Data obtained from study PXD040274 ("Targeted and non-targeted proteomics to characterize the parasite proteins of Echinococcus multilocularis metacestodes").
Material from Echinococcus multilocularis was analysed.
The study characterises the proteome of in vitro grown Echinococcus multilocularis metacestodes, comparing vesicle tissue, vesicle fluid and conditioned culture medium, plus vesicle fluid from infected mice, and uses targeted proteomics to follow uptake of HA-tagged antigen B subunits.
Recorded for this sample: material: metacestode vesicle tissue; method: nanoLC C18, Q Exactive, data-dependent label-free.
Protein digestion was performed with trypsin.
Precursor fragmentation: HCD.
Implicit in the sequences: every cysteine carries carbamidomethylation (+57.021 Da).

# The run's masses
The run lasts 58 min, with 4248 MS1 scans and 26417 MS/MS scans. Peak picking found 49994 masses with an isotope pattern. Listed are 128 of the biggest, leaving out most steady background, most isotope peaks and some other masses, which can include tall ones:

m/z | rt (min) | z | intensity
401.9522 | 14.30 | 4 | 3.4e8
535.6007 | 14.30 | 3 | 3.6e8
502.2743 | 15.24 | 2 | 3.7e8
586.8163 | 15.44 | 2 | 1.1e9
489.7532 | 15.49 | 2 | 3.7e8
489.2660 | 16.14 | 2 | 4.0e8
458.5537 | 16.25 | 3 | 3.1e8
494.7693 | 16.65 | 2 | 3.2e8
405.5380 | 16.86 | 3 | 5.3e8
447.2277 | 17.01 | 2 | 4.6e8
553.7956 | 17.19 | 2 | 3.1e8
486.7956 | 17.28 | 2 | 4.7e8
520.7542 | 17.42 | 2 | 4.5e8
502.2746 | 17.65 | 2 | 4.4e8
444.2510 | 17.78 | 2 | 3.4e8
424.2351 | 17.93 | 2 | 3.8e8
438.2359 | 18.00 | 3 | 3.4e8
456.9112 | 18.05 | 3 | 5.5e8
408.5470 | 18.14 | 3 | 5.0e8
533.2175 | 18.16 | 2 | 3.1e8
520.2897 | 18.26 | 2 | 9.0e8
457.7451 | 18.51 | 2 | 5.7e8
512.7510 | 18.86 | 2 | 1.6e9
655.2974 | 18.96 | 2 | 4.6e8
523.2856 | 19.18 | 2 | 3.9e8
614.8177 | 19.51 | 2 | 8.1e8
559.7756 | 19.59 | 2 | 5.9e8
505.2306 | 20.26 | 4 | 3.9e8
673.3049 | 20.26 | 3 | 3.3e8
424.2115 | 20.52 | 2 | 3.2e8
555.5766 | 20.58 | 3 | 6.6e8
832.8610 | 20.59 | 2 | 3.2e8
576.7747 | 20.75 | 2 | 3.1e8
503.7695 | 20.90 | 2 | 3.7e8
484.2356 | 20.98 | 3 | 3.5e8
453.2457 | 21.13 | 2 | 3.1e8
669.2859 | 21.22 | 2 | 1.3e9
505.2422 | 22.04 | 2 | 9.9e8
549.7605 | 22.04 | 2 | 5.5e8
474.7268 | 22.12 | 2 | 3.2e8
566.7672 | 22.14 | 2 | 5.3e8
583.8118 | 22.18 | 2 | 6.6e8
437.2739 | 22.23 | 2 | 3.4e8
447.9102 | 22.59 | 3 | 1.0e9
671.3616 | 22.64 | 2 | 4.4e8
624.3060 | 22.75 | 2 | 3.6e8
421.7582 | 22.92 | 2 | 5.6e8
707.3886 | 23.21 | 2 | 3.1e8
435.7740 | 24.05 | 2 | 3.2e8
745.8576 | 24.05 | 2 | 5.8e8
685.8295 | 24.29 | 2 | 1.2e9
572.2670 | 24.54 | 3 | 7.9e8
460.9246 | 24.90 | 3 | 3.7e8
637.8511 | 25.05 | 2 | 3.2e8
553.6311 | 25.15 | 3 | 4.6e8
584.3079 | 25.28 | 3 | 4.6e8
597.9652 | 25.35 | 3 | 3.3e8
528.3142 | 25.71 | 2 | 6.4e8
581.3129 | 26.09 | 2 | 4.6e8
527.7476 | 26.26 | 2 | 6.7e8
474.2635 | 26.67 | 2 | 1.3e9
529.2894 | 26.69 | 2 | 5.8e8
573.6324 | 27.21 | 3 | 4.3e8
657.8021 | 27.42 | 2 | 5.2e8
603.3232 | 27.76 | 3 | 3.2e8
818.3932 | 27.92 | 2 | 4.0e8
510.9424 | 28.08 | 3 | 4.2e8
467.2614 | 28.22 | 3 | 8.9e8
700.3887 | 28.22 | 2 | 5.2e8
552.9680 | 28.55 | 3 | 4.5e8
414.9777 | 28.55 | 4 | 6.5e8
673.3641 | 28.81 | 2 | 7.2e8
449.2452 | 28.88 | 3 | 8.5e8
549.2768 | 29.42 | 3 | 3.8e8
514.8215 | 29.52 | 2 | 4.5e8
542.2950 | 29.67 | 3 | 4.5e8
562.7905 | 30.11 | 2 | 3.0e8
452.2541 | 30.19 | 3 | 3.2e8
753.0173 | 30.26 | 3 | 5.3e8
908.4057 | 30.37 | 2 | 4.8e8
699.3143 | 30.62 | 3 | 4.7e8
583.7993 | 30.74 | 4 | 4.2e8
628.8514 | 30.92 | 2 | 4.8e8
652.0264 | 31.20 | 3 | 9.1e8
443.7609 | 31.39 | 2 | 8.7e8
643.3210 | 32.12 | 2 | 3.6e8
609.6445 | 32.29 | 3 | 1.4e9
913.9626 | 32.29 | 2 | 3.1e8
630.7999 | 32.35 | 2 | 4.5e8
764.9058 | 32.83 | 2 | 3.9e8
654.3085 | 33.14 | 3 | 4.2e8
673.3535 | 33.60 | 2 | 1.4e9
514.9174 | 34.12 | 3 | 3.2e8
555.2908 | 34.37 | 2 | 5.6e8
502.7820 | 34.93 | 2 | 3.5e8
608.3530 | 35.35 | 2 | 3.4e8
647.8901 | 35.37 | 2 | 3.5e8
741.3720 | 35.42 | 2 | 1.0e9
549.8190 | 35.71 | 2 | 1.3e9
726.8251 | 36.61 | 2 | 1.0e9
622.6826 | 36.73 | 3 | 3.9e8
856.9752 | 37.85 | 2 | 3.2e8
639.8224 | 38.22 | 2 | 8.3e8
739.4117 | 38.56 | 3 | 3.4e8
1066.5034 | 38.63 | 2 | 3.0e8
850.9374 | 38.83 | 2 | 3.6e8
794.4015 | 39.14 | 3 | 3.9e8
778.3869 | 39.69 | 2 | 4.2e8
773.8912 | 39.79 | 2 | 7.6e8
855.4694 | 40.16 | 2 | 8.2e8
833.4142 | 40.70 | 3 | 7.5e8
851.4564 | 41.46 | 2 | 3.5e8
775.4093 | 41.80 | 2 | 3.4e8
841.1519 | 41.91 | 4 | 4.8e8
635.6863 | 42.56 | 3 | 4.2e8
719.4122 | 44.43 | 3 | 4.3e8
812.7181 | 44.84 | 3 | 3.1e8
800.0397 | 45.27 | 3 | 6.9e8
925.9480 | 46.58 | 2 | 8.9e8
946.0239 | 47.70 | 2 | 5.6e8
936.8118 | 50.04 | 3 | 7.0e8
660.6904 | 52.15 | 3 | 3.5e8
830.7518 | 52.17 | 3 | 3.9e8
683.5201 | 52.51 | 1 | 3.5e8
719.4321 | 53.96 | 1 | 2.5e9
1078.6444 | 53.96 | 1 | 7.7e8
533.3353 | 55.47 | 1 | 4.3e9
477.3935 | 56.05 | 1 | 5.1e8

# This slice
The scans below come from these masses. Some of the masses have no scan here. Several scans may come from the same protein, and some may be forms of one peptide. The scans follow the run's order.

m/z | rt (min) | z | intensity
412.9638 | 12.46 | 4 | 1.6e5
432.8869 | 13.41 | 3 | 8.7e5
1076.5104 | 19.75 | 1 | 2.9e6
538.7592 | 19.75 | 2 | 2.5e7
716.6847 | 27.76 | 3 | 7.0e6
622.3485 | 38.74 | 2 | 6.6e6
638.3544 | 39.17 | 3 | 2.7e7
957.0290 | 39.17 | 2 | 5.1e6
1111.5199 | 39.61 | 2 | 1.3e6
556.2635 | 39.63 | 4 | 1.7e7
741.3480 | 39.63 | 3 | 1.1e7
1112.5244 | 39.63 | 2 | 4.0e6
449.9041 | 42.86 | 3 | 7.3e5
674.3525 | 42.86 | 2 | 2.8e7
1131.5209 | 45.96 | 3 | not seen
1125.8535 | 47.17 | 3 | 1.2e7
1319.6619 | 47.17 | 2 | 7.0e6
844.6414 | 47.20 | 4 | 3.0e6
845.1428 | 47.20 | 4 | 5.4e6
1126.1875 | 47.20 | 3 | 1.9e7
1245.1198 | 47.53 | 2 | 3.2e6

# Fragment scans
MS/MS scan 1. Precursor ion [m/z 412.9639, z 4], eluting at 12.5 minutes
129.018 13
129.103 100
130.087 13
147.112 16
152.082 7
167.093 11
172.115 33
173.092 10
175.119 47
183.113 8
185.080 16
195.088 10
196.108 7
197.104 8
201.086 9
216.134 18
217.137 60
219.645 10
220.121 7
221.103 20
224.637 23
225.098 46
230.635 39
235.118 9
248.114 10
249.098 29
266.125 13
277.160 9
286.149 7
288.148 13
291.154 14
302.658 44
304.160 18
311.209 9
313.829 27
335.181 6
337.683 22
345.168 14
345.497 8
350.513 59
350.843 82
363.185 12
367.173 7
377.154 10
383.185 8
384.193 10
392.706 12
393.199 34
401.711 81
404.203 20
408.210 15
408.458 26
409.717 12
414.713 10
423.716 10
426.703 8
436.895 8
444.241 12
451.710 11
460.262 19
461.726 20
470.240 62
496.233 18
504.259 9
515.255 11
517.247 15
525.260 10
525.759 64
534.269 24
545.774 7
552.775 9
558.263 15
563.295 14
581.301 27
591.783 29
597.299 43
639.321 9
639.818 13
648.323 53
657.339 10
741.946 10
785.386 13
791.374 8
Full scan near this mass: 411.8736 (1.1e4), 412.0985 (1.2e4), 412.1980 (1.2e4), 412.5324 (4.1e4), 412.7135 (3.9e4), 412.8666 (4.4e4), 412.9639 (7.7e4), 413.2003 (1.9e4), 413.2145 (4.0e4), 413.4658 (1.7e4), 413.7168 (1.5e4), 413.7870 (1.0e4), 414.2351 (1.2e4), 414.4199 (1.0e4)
Ion assignments:
175.119: y1
197.104: a2
216.134: internal-SK
224.637: b4-H2O++
225.098: b2
230.635: y3++
266.125: internal-QH
286.149: y2-H2O
288.148: y4++
291.154: b5++
304.160: y2
313.829: y7+++
335.181: b3-H2O
337.683: y5++
392.706: y6-H2O++
393.199: y6-NH3++
401.711: y6++
408.210: prec-H2O++++
408.458: prec-NH3++++
414.713: b7-H2O++
423.716: b7++
444.241: internal-SKLD
460.262: y3
461.726: y7-NH3++
470.240: y7++
504.259: y12+++
525.260: y8-H2O++
525.759: y8-NH3++
534.269: y8++
558.263: y4-NH3
563.295: b5-H2O
581.301: b5
591.783: y9++
639.321: y10-H2O++
639.818: y10-NH3++
648.323: y10++
785.386: y6-NH3
Potential peptides:
* HSKLDQHQVDRER selected as M+1, confident, 99%
Protein: Mitochondrial-processing peptidase subunit beta (EmuJ_000113700, A0A087VZ00)

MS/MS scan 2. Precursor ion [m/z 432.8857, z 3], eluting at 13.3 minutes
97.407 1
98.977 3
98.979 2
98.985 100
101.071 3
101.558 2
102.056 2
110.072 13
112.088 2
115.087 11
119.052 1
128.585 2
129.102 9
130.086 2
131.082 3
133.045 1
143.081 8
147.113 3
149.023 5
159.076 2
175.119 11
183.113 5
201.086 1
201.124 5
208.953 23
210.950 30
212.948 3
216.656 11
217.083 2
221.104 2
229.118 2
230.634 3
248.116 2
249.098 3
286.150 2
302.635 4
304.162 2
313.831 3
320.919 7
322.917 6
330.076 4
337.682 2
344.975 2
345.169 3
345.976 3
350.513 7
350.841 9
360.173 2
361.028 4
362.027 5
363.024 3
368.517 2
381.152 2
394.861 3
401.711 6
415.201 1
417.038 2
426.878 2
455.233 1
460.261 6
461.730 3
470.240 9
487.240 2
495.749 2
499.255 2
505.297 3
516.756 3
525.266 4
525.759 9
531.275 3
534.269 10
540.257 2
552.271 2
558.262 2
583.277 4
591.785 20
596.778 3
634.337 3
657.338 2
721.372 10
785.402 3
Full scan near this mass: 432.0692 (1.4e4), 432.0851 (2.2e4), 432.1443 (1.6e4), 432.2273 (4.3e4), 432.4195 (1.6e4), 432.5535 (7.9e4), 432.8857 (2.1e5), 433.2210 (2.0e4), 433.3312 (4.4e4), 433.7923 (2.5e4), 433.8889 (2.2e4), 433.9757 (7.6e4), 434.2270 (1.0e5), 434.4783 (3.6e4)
Ion assignments:
101.071: imm Q
102.056: imm E
110.072: imm H
112.088: imm R-NH3
175.119: y1
201.124: a2
229.118: b2
230.634: y3++
286.150: y2-H2O
304.162: y2
313.831: y7+++
337.682: y5++
381.152: internal-DQH
394.861: y9+++
401.711: y6++
426.878: prec-NH3+++
460.261: y3
461.730: y7-NH3++
470.240: y7++
525.266: y8-H2O++
525.759: y8-NH3++
534.269: y8++
552.271: b9-H2O++
558.262: y4-NH3
583.277: y9-NH3++
591.785: y9++
657.338: y5-NH3
721.372: b6
Potential peptides:
* LDQHQVDRER selected as M+1, confident, 99%
Protein: Mitochondrial-processing peptidase subunit beta (EmuJ_000113700, A0A087VZ00)

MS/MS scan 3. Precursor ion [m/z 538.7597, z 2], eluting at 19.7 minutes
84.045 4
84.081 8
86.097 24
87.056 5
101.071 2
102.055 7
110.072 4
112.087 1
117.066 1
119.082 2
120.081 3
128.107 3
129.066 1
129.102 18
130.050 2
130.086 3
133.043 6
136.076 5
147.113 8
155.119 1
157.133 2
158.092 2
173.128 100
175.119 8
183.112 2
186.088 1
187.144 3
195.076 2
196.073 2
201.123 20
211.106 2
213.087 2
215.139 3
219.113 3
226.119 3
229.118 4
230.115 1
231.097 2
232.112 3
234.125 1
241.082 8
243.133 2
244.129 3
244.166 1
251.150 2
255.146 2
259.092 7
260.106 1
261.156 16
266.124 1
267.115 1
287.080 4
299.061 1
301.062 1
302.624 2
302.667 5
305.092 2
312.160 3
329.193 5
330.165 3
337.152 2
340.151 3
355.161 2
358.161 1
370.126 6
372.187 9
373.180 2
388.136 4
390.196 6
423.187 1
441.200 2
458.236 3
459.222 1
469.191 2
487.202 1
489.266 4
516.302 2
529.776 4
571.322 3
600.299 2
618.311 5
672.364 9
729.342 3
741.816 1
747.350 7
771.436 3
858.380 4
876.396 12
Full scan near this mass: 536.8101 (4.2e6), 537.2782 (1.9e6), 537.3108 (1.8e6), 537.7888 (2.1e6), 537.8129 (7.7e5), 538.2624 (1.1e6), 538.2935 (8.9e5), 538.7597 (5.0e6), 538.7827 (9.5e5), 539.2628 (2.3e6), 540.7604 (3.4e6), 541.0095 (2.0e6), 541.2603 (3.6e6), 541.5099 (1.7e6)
Ion assignments:
84.045: imm E-H2O
84.081: imm K-NH3
86.097: imm L/I
87.056: imm N
102.055: imm E
129.102: y1-H2O
130.086: y1-NH3
147.113: y1
173.128: a2
183.112: b2-H2O
201.123: b2
211.106: internal-EV-H2O
215.139: internal-LE-CO
229.118: internal-EV
231.097: internal-EE-CO
241.082: internal-EE-H2O
243.133: internal-LE
244.129: y2-NH3
259.092: internal-EE
261.156: y2
330.165: b3
340.151: internal-EEV-H2O
358.161: internal-EEV
370.126: internal-EEE-H2O
372.187: y3-H2O
388.136: internal-EEE
390.196: y3
441.200: b4-H2O
487.202: internal-EEEV
489.266: y4
600.299: y5-H2O
618.311: y5
729.342: y6-H2O
747.350: y6
858.380: y7-H2O
876.396: y7
Potential peptides:
* SLEEEVENK, confident, 99%
Protein: Mitochondrial-processing peptidase subunit beta (EmuJ_000113700, A0A087VZ00)

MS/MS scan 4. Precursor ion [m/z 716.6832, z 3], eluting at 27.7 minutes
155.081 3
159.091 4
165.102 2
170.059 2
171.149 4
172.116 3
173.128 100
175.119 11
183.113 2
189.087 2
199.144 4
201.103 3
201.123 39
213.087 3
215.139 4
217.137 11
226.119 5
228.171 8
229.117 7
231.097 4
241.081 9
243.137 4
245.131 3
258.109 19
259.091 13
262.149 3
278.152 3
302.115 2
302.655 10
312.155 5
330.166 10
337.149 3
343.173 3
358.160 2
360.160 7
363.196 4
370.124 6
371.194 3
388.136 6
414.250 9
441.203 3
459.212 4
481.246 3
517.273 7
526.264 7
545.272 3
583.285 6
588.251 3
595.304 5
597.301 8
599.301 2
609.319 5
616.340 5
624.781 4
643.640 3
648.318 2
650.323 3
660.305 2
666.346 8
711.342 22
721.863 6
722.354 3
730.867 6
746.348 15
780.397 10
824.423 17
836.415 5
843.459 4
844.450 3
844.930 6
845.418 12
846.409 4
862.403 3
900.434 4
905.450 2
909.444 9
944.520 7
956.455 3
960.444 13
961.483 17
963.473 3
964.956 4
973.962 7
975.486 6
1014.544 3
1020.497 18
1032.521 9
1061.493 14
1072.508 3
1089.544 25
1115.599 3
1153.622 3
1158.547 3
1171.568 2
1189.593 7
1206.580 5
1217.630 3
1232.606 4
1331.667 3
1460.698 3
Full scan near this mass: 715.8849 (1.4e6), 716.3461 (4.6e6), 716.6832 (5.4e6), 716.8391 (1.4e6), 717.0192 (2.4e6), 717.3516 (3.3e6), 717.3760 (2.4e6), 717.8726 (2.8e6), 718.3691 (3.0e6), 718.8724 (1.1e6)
Ion assignments:
173.128: a2
175.119: y1
183.113: b2-H2O
189.087: internal-TS
201.123: b2
229.117: internal-EV
231.097: internal-EE-CO
241.081: internal-EE-H2O
259.091: internal-EE
262.149: y2
312.155: b3-H2O
330.166: b3
358.160: internal-EEV
363.196: y3
370.124: internal-EEE-H2O
388.136: internal-EEE
441.203: b4-H2O
459.212: b4
481.246: y8++
526.264: y4
545.272: y10++
588.251: b5
597.301: y5
609.319: y11++
666.346: y12++
711.342: y6
721.863: y13-H2O++
722.354: y13-NH3++
730.867: y13++
780.397: y14++
824.423: y7
836.415: y15-NH3++
844.930: y15++
900.434: y16-H2O++
909.444: y16++
961.483: y8
964.956: y17-H2O++
973.962: y17++
1032.521: y9
1072.508: y10-NH3
1089.544: y10
1217.630: y11
1331.667: y12
1460.698: y13
Potential peptides:
* SLEEEVENKGAHLNAYTSR selected as M+1, confident, 99%
Protein: Mitochondrial-processing peptidase subunit beta (EmuJ_000113700, A0A087VZ00)

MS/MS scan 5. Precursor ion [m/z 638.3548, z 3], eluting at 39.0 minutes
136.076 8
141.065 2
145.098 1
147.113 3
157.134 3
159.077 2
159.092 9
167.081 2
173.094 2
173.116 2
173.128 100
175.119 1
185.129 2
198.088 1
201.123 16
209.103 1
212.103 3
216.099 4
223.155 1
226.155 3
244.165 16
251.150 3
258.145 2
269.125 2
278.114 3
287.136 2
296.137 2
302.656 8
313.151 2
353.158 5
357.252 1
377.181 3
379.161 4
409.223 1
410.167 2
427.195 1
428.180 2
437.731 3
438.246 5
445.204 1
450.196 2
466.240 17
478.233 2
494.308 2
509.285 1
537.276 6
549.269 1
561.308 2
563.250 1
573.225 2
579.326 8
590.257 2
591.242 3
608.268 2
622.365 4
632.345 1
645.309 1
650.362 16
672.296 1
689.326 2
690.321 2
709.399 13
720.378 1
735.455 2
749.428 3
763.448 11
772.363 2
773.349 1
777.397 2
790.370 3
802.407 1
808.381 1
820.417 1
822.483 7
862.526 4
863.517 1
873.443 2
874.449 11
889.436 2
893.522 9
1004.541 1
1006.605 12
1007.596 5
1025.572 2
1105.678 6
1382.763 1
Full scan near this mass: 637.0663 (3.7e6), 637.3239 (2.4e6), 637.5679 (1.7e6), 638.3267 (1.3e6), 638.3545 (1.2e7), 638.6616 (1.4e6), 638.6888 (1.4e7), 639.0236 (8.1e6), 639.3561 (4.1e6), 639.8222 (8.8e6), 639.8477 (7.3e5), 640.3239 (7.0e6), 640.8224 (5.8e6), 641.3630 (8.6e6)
Ion assignments:
136.076: imm Y
141.065: internal-GT-H2O
145.098: internal-TA-CO
147.113: y1
157.134: internal-LA-CO
159.077: internal-GT
173.094: internal-TA
173.128: a2
185.129: internal-LA
198.088: internal-TN-H2O
201.123: b2
209.103: internal-AH
216.099: internal-TN
223.155: internal-HI-CO
226.155: y2-H2O
244.165: y2
251.150: internal-HI
258.145: b3
269.125: internal-ATN-H2O
278.114: internal-NY
287.136: internal-ATN
296.137: internal-SAH
353.158: internal-GSAH
357.252: y3
377.181: internal-NYV
379.161: internal-TNY
450.196: internal-ATNY
478.233: internal-TNYV
494.308: y4
632.345: prec-H2O+++
709.399: y7
790.370: b8-H2O
808.381: b8
822.483: y8
889.436: b9-H2O
893.522: y9
1006.605: y10
1105.678: y11
1382.763: y13
Potential peptides:
* SIGTATNYVLAIGSAHIPK, confident, 99%
Protein: Mitochondrial-processing peptidase subunit beta (EmuJ_000113700, A0A087VZ00)

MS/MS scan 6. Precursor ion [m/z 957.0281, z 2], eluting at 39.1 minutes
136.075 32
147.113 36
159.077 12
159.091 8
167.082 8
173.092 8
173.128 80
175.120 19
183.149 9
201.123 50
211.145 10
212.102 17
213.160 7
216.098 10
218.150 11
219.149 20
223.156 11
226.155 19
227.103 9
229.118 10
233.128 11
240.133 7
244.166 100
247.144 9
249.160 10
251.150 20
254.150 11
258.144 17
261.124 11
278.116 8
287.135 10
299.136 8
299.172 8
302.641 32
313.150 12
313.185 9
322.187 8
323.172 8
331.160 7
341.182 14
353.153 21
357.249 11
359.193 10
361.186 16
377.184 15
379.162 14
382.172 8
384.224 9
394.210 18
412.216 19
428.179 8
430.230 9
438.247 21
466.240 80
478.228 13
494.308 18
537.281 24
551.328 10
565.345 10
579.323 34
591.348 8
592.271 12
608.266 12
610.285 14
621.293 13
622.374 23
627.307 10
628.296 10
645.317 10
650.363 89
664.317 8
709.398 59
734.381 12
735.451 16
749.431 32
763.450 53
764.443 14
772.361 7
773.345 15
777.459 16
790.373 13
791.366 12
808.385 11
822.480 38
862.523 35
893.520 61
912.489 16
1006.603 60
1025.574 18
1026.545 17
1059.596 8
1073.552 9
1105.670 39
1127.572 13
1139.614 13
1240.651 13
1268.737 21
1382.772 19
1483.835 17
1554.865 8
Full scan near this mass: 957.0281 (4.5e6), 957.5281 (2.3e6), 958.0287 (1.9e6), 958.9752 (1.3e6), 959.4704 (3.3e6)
The same neutral mass as scan 5, at another charge and at about the same time. The peaks in common include scan 5's y3, y4, y7, y8, y9, y10, y11 and y13.
Ion assignments:
136.075: imm Y
147.113: y1
159.077: internal-GT
173.092: internal-TA
173.128: a2
183.149: internal-IP-CO
201.123: b2
211.145: internal-IP
213.160: internal-VL
216.098: internal-TN
223.156: internal-HI-CO
226.155: y2-H2O
240.133: b3-H2O
244.166: y2
251.150: internal-HI
258.144: b3
278.116: internal-NY
287.135: internal-ATN
322.187: internal-AHI
331.160: internal-GTAT
341.182: b4-H2O
357.249: y3
359.193: b4
377.184: internal-NYV
379.162: internal-TNY
412.216: b5-H2O
430.230: b5
478.228: internal-TNYV
494.308: y4
565.345: y5
627.307: b7-H2O
628.296: b7-NH3
645.317: b7
709.398: y7
790.373: b8-H2O
808.385: b8
822.480: y8
893.520: y9
1006.603: y10
1073.552: b11-H2O
1105.670: y11
1268.737: y12
1382.772: y13
1483.835: y14
1554.865: y15
Potential peptides:
* SIGTATNYVLAIGSAHIPK, confident, 99%
Protein: Mitochondrial-processing peptidase subunit beta (EmuJ_000113700, A0A087VZ00)

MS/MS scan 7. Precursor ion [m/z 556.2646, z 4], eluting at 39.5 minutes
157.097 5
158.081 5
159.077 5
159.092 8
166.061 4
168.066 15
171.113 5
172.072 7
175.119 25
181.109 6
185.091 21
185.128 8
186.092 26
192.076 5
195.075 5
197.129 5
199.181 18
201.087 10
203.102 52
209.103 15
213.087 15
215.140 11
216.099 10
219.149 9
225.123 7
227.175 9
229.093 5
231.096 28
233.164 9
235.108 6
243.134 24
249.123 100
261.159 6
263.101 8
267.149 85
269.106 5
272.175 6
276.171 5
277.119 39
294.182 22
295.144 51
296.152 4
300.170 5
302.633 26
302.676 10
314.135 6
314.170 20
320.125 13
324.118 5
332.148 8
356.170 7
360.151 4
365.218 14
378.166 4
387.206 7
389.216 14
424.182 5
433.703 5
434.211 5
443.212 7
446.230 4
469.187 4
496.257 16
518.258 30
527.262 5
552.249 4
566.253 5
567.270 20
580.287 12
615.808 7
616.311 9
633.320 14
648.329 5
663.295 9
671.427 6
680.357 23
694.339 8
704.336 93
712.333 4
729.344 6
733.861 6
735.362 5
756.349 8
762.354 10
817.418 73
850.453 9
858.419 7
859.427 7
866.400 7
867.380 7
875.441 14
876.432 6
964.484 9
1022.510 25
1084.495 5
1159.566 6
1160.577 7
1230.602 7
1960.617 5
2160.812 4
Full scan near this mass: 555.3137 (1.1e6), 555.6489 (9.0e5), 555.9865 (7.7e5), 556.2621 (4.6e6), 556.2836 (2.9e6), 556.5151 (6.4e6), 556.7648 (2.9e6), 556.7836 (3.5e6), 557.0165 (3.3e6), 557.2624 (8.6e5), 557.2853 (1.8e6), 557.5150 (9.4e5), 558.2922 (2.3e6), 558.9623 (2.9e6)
Ion assignments:
249.123: a2
276.171: y2-H2O
277.119: b2
294.182: y2
356.170: internal-AHF
360.151: b3-H2O
365.218: y3
378.166: b3
469.187: internal-EHMA
496.257: y4
527.262: internal-HFLE
580.287: y9++
615.808: y10++
616.311: y10++ 13C
633.320: y5
762.354: y6
858.419: y15++
875.441: y7
1022.510: y8
1159.566: y9
1160.577: y9 13C
1230.602: y10
Potential peptides:
* FETETNNGVAHFLEHMAFK, confident, 99%
Protein: Mitochondrial-processing peptidase subunit beta (EmuJ_000113700, A0A087VZ00)
Likely interfering peptide: FDGILGMGFR (2+, m/z 556.78): y1 175.119, b2 263.101, b3 320.125, y5 567.270, y6 680.357, y8 850.453

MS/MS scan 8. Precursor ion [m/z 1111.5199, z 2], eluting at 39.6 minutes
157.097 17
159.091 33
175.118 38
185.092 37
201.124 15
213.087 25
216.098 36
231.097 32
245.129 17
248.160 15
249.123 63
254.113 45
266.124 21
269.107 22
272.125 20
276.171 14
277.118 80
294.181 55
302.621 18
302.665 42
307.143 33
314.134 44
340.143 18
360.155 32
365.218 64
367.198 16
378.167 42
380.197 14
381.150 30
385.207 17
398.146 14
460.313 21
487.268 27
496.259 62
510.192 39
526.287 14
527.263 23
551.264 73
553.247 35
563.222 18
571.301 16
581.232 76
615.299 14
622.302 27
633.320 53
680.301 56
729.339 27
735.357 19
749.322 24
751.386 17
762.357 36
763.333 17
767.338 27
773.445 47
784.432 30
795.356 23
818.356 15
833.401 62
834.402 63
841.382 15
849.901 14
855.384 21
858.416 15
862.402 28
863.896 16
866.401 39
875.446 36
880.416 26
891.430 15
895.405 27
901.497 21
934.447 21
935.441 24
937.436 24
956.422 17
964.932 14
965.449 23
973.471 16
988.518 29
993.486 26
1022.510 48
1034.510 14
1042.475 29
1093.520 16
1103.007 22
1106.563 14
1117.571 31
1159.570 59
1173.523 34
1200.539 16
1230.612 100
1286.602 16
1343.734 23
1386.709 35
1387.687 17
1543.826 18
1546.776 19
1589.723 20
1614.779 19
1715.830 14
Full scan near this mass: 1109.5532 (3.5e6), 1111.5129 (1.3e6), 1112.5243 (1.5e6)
The same neutral mass as scan 7, at another charge and at about the same time. Shared peaks include scan 7's y4, y5, y6, y7, y8, y9, y10 and y15++.
Ion assignments:
249.123: a2
276.171: y2-H2O
277.118: b2
294.181: y2
340.143: internal-HMA
360.155: b3-H2O
365.218: y3
378.167: b3
398.146: internal-EHM
496.259: y4
527.263: internal-HFLE
633.320: y5
762.357: y6
795.356: b14++
849.901: y15-NH3++
855.384: b15-NH3++
858.416: y15++
863.896: b15++
875.446: y7
956.422: b17-NH3++
964.932: b17++
973.471: y17++
1022.510: y8
1103.007: prec-NH3++
1159.570: y9
1200.539: b11
1230.612: y10
1386.709: y12
1589.723: b14
1614.779: y14
1715.830: y15
Potential peptides:
* FETETNNGVAHFLEHMAFK, confident, 99%
Protein: Mitochondrial-processing peptidase subunit beta (EmuJ_000113700, A0A087VZ00)
Likely interfering peptide: SPSLWEEEEVVTPNAPFCK (2+, m/z 1110.02): b2 185.092, b3 272.125, y2 307.143, b4 385.207, y4 551.264, y5 622.302, y7 833.401, y8 934.447

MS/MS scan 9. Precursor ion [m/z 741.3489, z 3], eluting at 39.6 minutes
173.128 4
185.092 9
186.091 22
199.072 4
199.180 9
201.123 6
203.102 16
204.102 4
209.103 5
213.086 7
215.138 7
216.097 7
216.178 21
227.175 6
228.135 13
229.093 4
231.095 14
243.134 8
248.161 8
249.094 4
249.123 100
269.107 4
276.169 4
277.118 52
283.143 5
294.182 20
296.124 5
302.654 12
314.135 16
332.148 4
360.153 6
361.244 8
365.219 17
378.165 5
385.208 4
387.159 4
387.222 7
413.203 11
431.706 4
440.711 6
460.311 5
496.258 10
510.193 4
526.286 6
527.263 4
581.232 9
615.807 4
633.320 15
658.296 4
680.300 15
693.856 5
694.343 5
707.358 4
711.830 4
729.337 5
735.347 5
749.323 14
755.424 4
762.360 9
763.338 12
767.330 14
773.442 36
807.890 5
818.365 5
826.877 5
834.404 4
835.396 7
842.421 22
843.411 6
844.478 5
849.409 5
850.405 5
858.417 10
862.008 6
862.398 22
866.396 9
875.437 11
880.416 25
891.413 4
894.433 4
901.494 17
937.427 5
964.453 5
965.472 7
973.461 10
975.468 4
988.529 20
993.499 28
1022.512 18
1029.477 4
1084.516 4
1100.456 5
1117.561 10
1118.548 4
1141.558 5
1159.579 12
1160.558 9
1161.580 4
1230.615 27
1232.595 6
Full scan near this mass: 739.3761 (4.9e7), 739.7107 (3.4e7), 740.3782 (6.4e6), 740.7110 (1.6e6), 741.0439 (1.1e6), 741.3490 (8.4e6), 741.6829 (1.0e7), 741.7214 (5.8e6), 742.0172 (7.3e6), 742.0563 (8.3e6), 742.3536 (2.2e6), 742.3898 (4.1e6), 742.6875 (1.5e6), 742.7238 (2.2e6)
Same neutral mass as scan 8, in a different charge state and at about the same time. Shared peaks include that scan's y5, y6, y7, y8, y9, y10, y15++ and y17++.
Ion assignments:
228.135: internal-GVA
249.123: a2
276.169: y2-H2O
277.118: b2
294.182: y2
314.135: internal-TET-H2O
332.148: internal-TET
360.153: b3-H2O
365.219: y3
378.165: b3
387.159: internal-TNNG
496.258: y4
527.263: internal-HFLE
615.807: y10++
633.320: y5
693.856: y12++
735.347: prec-H2O+++
762.360: y6
807.890: y14++
849.409: y15-H2O++
858.417: y15++
875.437: y7
964.453: y17-H2O++
973.461: y17++
1022.512: y8
1029.477: b18-H2O++
1141.558: y9-H2O
1159.579: y9
1230.615: y10
Potential peptides:
* FETETNNGVAHFLEHMAFK, confident, 99%
Protein: Mitochondrial-processing peptidase subunit beta (EmuJ_000113700, A0A087VZ00)

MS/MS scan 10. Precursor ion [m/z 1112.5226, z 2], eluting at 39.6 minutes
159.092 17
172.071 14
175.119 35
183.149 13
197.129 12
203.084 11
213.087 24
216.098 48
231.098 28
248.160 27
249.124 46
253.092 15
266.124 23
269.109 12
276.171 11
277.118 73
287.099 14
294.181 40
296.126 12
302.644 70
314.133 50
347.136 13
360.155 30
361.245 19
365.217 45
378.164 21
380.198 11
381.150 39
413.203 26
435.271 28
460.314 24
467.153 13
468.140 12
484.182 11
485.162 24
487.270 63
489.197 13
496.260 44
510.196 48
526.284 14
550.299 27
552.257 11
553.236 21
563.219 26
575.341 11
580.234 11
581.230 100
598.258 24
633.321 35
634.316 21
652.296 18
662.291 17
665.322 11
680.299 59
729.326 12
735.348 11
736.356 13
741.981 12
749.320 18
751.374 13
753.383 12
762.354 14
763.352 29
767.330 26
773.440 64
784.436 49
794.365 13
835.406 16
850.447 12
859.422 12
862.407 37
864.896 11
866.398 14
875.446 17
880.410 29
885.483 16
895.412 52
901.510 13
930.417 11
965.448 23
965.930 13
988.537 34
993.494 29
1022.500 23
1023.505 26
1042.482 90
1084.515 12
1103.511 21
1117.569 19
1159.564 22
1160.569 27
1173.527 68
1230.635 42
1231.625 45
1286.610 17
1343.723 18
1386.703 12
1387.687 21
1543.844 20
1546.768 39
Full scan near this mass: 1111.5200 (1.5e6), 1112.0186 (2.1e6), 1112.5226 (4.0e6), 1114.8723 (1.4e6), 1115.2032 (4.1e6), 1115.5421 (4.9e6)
Ion assignments:
249.124: a2
276.171: y2-H2O
277.118: b2
294.181: y2
360.155: b3-H2O
365.217: y3
378.164: b3
489.197: b4-H2O
496.260: y4
633.321: y5
762.354: y6
763.352: y6 13C
875.446: y7
1022.500: y8
1023.505: y8 13C
1159.564: y9
1160.569: y9 13C
1386.703: y12
Potential peptides:
* FETETNNGVAHFLEHMAFK selected as M+2, probable, 90%
* FETETNN(deam)GVAHFLEHMAFK selected as M+1, unlikely, 5%
Protein: Mitochondrial-processing peptidase subunit beta (EmuJ_000113700, A0A087VZ00)

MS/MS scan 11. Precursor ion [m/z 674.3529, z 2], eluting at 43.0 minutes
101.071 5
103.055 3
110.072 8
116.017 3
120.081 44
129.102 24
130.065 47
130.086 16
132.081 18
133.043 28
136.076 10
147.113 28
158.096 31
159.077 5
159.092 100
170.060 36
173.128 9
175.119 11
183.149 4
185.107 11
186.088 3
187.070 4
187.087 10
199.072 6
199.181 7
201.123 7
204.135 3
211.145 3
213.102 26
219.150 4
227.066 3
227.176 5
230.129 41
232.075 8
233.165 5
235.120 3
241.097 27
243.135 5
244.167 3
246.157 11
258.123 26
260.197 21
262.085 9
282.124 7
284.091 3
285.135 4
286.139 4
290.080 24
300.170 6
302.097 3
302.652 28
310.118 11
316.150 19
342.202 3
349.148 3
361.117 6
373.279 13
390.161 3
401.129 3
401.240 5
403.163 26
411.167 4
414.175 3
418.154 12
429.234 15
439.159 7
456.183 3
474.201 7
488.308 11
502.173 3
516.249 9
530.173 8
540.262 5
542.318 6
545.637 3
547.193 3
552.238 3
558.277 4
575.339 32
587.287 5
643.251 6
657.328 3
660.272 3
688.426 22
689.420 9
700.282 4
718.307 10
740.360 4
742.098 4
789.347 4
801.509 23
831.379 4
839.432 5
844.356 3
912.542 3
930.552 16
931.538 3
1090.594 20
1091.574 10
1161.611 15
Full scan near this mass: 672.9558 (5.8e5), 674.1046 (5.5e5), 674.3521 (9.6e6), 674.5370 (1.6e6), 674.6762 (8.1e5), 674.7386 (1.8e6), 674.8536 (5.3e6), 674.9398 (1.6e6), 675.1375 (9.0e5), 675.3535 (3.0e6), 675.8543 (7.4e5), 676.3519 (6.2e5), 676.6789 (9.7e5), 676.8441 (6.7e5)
Ion assignments:
129.102: y1-H2O
130.086: y1-NH3
133.043: imm C(cam)
147.113: y1
159.092: imm W
230.129: a2
258.123: b2
260.197: y2
316.150: internal-ISD
342.202: internal-DII
361.117: internal-ACE
373.279: y3
390.161: a3
403.163: internal-CEL
418.154: b3
429.234: internal-LISD
474.201: internal-ACEL
488.308: y4
516.249: internal-CELI
547.193: b4
575.339: y5
660.272: b5
688.426: y6
801.509: y7
912.542: y8-H2O
930.552: y8
1090.594: y9
1161.611: y10
Potential peptides:
* WACELISDIIK, confident, 99%
Protein: Mitochondrial-processing peptidase subunit beta (EmuJ_000113700, A0A087VZ00)

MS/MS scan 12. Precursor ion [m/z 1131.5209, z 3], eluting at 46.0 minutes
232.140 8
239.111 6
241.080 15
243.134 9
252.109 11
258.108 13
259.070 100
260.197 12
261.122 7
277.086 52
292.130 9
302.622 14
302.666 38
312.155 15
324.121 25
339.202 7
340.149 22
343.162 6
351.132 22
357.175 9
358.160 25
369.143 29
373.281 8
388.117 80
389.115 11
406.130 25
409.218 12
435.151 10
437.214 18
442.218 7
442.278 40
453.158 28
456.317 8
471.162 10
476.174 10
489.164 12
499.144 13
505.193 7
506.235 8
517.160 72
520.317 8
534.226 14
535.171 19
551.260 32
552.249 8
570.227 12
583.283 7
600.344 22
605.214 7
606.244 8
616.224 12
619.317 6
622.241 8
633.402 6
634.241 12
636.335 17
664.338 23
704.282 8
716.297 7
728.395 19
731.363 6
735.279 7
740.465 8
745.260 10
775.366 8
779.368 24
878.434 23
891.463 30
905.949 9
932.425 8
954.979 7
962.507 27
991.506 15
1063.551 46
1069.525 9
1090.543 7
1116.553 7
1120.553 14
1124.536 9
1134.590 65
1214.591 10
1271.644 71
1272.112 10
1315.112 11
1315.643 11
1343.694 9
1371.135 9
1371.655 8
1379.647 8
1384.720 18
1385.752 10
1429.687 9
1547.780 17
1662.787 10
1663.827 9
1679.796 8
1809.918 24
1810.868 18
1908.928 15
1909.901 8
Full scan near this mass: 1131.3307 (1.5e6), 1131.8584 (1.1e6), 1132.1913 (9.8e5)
Ion assignments:
232.140: y2
258.108: internal-QE
259.070: b2-H2O
277.086: b2
292.130: internal-YQ
340.149: internal-EEV-H2O
357.175: internal-QEV
358.160: internal-EEV
388.117: b3-H2O
406.130: b3
442.278: y4
505.193: internal-M(ox)EEV
517.160: b4-H2O
535.171: b4
600.344: y6
606.244: a5
616.224: b5-H2O
634.241: b5
636.335: y12++
728.395: y7
745.260: b6-H2O
891.463: y8
954.979: y17++
962.507: y9
1063.551: y10
1124.536: y20-NH3++
1134.590: y11
1214.591: y21++
1271.644: y12
1315.112: y23++
1371.135: y24-NH3++
1379.647: y24++
1384.720: y13
1547.780: y14
1809.918: y16
1908.928: y17
Potential peptides:
* EM(ox)EEVESNYQEVVFDYLHATAYQGTPLGR selected as M+1, likely, 80%
* EM(ox)EEVESN(deam)YQEVVFDYLHATAYQGTPLGR, unlikely, 15%
Protein: Mitochondrial-processing peptidase subunit beta (EmuJ_000113700, A0A087VZ00)

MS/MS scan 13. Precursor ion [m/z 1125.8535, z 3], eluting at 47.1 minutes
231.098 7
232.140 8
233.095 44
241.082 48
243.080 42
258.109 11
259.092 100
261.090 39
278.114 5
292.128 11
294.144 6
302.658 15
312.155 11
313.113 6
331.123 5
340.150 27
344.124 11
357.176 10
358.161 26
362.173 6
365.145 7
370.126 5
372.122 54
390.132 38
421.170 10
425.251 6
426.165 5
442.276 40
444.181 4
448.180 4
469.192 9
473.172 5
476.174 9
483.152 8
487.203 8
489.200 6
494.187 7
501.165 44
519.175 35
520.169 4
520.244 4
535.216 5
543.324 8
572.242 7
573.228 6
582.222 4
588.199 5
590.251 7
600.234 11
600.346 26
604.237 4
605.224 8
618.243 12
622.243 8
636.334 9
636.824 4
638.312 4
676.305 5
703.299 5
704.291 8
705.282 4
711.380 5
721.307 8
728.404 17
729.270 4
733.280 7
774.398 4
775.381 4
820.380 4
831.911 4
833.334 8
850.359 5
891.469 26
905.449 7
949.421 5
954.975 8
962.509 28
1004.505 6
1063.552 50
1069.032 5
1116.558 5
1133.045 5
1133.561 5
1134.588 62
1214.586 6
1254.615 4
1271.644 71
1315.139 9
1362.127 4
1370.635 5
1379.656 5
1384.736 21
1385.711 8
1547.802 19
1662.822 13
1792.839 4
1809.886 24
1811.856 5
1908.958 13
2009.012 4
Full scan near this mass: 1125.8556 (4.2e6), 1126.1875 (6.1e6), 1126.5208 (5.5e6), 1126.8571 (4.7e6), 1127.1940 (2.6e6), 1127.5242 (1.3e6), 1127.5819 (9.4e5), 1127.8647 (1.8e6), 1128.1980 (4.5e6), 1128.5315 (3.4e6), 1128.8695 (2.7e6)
Ion assignments:
231.098: internal-EE-CO
232.140: y2
233.095: a2
241.082: internal-EE-H2O
243.080: b2-H2O
258.109: internal-QE
259.092: internal-EE
261.090: b2
278.114: internal-NY
292.128: internal-YQ
313.113: internal-ESN-H2O
331.123: internal-ESN
340.150: internal-EEV-H2O
357.176: internal-QEV
358.161: internal-EEV
362.173: internal-VFD
365.145: internal-SNY
372.122: b3-H2O
390.132: b3
421.170: internal-YQE
425.251: y4-NH3
426.165: internal-FDY
442.276: y4
487.203: internal-EEVE
489.200: internal-MEEV
494.187: internal-ESNY
501.165: b4-H2O
519.175: b4
535.216: internal-NYQE
543.324: y5
590.251: a5
600.234: b5-H2O
600.346: y6
618.243: b5
636.334: y12++
711.380: y7-NH3
728.404: y7
729.270: b6-H2O
774.398: y14++
831.911: y15++
891.469: y8
905.449: y16++
954.975: y17++
962.509: y9
1004.505: y18++
1063.552: y10
1069.032: y19++
1134.588: y11
1214.586: y21++
1254.615: y12-NH3
1271.644: y12
1315.139: y23++
1379.656: y24++
1384.736: y13
1547.802: y14
1662.822: y15
1809.886: y16
1908.958: y17
Potential peptides:
* EMEEVESNYQEVVFDYLHATAYQGTPLGR, confident, 99%
Protein: Mitochondrial-processing peptidase subunit beta (EmuJ_000113700, A0A087VZ00)

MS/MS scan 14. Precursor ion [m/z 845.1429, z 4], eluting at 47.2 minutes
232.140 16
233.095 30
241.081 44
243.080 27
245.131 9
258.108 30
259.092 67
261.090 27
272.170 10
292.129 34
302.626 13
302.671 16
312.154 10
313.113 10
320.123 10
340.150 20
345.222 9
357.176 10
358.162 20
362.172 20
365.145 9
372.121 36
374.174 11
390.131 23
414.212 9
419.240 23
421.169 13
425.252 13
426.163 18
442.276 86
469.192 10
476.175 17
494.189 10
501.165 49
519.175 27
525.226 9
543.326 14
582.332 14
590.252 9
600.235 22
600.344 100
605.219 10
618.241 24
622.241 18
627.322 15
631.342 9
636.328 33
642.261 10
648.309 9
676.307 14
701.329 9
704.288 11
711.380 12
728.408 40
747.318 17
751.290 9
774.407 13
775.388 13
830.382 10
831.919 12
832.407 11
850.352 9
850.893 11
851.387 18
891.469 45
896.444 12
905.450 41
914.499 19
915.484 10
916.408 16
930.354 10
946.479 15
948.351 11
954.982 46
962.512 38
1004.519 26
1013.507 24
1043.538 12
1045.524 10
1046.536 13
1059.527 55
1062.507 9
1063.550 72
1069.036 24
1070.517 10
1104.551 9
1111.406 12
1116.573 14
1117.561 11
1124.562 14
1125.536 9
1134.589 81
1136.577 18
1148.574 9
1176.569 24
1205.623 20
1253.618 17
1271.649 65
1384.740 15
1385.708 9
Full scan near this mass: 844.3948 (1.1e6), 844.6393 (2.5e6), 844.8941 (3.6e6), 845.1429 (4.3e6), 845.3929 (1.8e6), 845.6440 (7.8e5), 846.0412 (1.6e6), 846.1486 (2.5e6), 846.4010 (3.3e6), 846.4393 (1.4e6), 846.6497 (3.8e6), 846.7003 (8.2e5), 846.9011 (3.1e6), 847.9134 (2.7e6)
Ion assignments:
232.140: y2
233.095: a2
241.081: internal-EE-H2O
243.080: b2-H2O
258.108: internal-QE
259.092: internal-EE
261.090: b2
272.170: y5++
292.129: internal-YQ
340.150: internal-EEV-H2O
345.222: y3
357.176: internal-QEV
358.162: internal-EEV
362.172: internal-VFD
365.145: internal-SNY
372.121: b3-H2O
390.131: b3
414.212: internal-YLH
421.169: internal-YQE
425.252: y4-NH3
426.163: internal-FDY
442.276: y4
494.189: internal-ESNY
501.165: b4-H2O
519.175: b4
543.326: y5
582.332: y6-H2O
590.252: a5
600.235: b5-H2O
600.344: y6
618.241: b5
627.322: y12-H2O++
636.328: y12++
711.380: y7-NH3
728.408: y7
774.407: y14++
831.919: y15++
891.469: y8
896.444: y16-H2O++
905.450: y16++
930.354: b8-H2O
946.479: y17-NH3++
948.351: b8
954.982: y17++
962.512: y9
1004.519: y18++
1045.524: y10-H2O
1046.536: y10-NH3
1063.550: y10
1069.036: y19++
1111.406: b9
1116.573: y11-H2O
1117.561: y11-NH3
1124.562: y20-NH3++
1134.589: y11
1253.618: y12-H2O
1271.649: y12
1384.740: y13
Potential peptides:
* EMEEVESNYQEVVFDYLHATAYQGTPLGR selected as M+2, confident, 98%
Protein: Mitochondrial-processing peptidase subunit beta (EmuJ_000113700, A0A087VZ00)

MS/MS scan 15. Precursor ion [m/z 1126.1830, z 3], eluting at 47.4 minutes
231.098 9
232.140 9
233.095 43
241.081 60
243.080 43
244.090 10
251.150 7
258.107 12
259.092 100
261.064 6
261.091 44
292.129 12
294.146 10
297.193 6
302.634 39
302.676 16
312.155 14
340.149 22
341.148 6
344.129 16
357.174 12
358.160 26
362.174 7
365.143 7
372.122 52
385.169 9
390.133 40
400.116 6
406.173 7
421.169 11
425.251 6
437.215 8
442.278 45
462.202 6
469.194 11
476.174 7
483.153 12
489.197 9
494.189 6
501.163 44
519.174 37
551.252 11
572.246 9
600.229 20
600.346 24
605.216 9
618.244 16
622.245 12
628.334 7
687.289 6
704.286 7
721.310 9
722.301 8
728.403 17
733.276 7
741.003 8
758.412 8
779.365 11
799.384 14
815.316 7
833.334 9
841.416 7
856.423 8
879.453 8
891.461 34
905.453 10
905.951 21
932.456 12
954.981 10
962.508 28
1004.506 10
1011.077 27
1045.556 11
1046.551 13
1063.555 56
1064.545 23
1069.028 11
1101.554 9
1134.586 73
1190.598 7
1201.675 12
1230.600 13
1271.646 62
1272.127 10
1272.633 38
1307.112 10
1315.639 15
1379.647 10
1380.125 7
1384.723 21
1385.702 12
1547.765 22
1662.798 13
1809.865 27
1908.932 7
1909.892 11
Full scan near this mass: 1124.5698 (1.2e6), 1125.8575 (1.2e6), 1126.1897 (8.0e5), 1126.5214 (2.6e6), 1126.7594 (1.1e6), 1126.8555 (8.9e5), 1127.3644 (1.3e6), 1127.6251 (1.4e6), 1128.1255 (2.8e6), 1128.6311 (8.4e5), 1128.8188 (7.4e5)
Relative to scan 13, this peptide measures about 0.99 Da heavier. Recurring here: scan 13's y13, y15, y16, y16++, y17, y17++, y18++ and y19++. Shifted by that mass, divided by the ion's charge: that scan's y23++ to 1315.639, y24++ to 1380.125.
Ion assignments:
231.098: internal-EE-CO
232.140: y2
233.095: a2
241.081: internal-EE-H2O
243.080: b2-H2O
251.150: internal-LH
258.107: internal-QE
259.092: internal-EE
261.091: b2
292.129: internal-YQ
340.149: internal-EEV-H2O
357.174: internal-QEV
358.160: internal-EEV
372.122: b3-H2O
390.133: b3
421.169: internal-YQE
425.251: y4-NH3
442.278: y4
489.197: internal-MEEV
494.189: internal-SN(deam)YQ
501.163: b4-H2O
519.174: b4
600.229: b5-H2O
600.346: y6
618.244: b5
728.403: y7
891.461: y8
905.453: y16++
905.951: y16++ 13C
954.981: y17++
962.508: y9
1004.506: y18++
1045.556: y10-H2O
1046.551: y10-H2O 13C
1063.555: y10
1069.028: y19++
1134.586: y11
1271.646: y12
1272.127: y22++
1307.112: y23-NH3++
1315.639: y23++
1380.125: y24++
1384.723: y13
1662.798: y15
1809.865: y16
1908.932: y17
Potential peptides:
* EMEEVESN(deam)YQEVVFDYLHATAYQGTPLGR, likely, 70%
* EMEEVESNYQ(deam)EVVFDYLHATAYQGTPLGR, unlikely, 20%
Protein: Mitochondrial-processing peptidase subunit beta (EmuJ_000113700, A0A087VZ00)

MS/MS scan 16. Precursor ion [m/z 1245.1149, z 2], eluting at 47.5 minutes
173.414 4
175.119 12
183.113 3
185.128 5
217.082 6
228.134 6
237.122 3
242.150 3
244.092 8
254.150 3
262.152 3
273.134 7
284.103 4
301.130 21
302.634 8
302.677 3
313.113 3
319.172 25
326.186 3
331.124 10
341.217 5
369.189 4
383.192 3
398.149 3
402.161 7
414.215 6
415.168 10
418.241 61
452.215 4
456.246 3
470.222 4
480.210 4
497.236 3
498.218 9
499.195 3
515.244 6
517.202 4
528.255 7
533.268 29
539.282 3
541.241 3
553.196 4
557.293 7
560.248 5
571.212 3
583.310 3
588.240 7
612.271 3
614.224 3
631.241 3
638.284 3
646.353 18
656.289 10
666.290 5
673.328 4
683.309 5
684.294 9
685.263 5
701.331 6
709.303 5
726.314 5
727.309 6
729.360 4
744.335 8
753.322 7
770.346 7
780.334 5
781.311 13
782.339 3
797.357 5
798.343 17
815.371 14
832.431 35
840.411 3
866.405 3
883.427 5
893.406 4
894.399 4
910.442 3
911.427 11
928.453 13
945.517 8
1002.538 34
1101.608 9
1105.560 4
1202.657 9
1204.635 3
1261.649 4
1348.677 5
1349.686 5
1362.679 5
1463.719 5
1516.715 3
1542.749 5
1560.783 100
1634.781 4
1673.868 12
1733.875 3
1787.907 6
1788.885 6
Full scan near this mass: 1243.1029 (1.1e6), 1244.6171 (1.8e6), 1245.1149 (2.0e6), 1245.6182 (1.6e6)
Ion assignments:
175.119: y1
185.128: b2
217.082: internal-SE
228.134: internal-NL
244.092: internal-EN
254.150: b3-H2O
262.152: y2
273.134: internal-NW-CO
301.130: internal-NW
313.113: internal-SEN-H2O
319.172: y3
331.124: internal-SEN
383.192: b4-H2O
402.161: internal-ASEN
414.215: internal-WNL
418.241: y4
497.236: b5-H2O
498.218: b5-NH3
515.244: b5
517.202: internal-SENW
528.255: internal-NWNL
533.268: y5
646.353: y6
673.328: y12-NH3++
683.309: b6-H2O
684.294: b6-NH3
701.331: b6
797.357: b7-H2O
798.343: b7-NH3
815.371: b7
832.431: y7
910.442: b8-H2O
911.427: b8-NH3
928.453: b8
945.517: y8
1002.538: y9
1101.608: y10
1202.657: y11
1362.679: y12
1463.719: y13
1560.783: y14
1673.868: y15
1787.907: y16
Potential peptides:
* IASENWNLPTCTVGLWIDVGSR selected as M+1, confident, 99%
Protein: Mitochondrial-processing peptidase subunit beta (EmuJ_000113700, A0A087VZ00)

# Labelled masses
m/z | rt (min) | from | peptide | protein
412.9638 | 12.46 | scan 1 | HSKLDQHQVDRER selected as M+1 | Mitochondrial-processing peptidase subunit beta (A0A087VZ00)
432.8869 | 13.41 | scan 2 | LDQHQVDRER selected as M+1 | Mitochondrial-processing peptidase subunit beta (A0A087VZ00)
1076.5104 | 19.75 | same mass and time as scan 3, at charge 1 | SLEEEVENK | Mitochondrial-processing peptidase subunit beta (A0A087VZ00)
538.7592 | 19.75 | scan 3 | SLEEEVENK | Mitochondrial-processing peptidase subunit beta (A0A087VZ00)
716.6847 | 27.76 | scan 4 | SLEEEVENKGAHLNAYTSR selected as M+1 | Mitochondrial-processing peptidase subunit beta (A0A087VZ00)
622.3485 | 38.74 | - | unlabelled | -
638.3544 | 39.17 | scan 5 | SIGTATNYVLAIGSAHIPK | Mitochondrial-processing peptidase subunit beta (A0A087VZ00)
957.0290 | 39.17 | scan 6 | SIGTATNYVLAIGSAHIPK | Mitochondrial-processing peptidase subunit beta (A0A087VZ00)
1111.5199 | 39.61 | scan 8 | FETETNNGVAHFLEHMAFK | Mitochondrial-processing peptidase subunit beta (A0A087VZ00)
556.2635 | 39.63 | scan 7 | FETETNNGVAHFLEHMAFK | Mitochondrial-processing peptidase subunit beta (A0A087VZ00)
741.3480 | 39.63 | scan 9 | FETETNNGVAHFLEHMAFK | Mitochondrial-processing peptidase subunit beta (A0A087VZ00)
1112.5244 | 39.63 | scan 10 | FETETNNGVAHFLEHMAFK selected as M+2 | Mitochondrial-processing peptidase subunit beta (A0A087VZ00)
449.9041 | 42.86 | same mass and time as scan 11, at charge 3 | WACELISDIIK | Mitochondrial-processing peptidase subunit beta (A0A087VZ00)
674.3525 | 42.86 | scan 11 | WACELISDIIK | Mitochondrial-processing peptidase subunit beta (A0A087VZ00)
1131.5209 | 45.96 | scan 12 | EM(ox)EEVESNYQEVVFDYLHATAYQGTPLGR selected as M+1 (uncertain) | Mitochondrial-processing peptidase subunit beta (A0A087VZ00)
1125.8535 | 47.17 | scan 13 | EMEEVESNYQEVVFDYLHATAYQGTPLGR | Mitochondrial-processing peptidase subunit beta (A0A087VZ00)
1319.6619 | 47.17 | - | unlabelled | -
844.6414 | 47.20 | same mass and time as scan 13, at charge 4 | EMEEVESNYQEVVFDYLHATAYQGTPLGR | Mitochondrial-processing peptidase subunit beta (A0A087VZ00)
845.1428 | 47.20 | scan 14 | EMEEVESNYQEVVFDYLHATAYQGTPLGR selected as M+2 | Mitochondrial-processing peptidase subunit beta (A0A087VZ00)
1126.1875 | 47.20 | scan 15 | EMEEVESN(deam)YQEVVFDYLHATAYQGTPLGR (uncertain) | Mitochondrial-processing peptidase subunit beta (A0A087VZ00)
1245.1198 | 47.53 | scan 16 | IASENWNLPTCTVGLWIDVGSR selected as M+1 | Mitochondrial-processing peptidase subunit beta (A0A087VZ00)

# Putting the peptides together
- Scans 1, 2, 3, 4, 5, 6, 7, 8, 9, 10, 11, 12, 13, 14, 15 and 16: 9 peptides of Mitochondrial-processing peptidase subunit beta (EmuJ_000113700, A0A087VZ00). These scans cover residues 21-39, 51-91, 100-118, 134-157 and 163-191 of its 471 residues.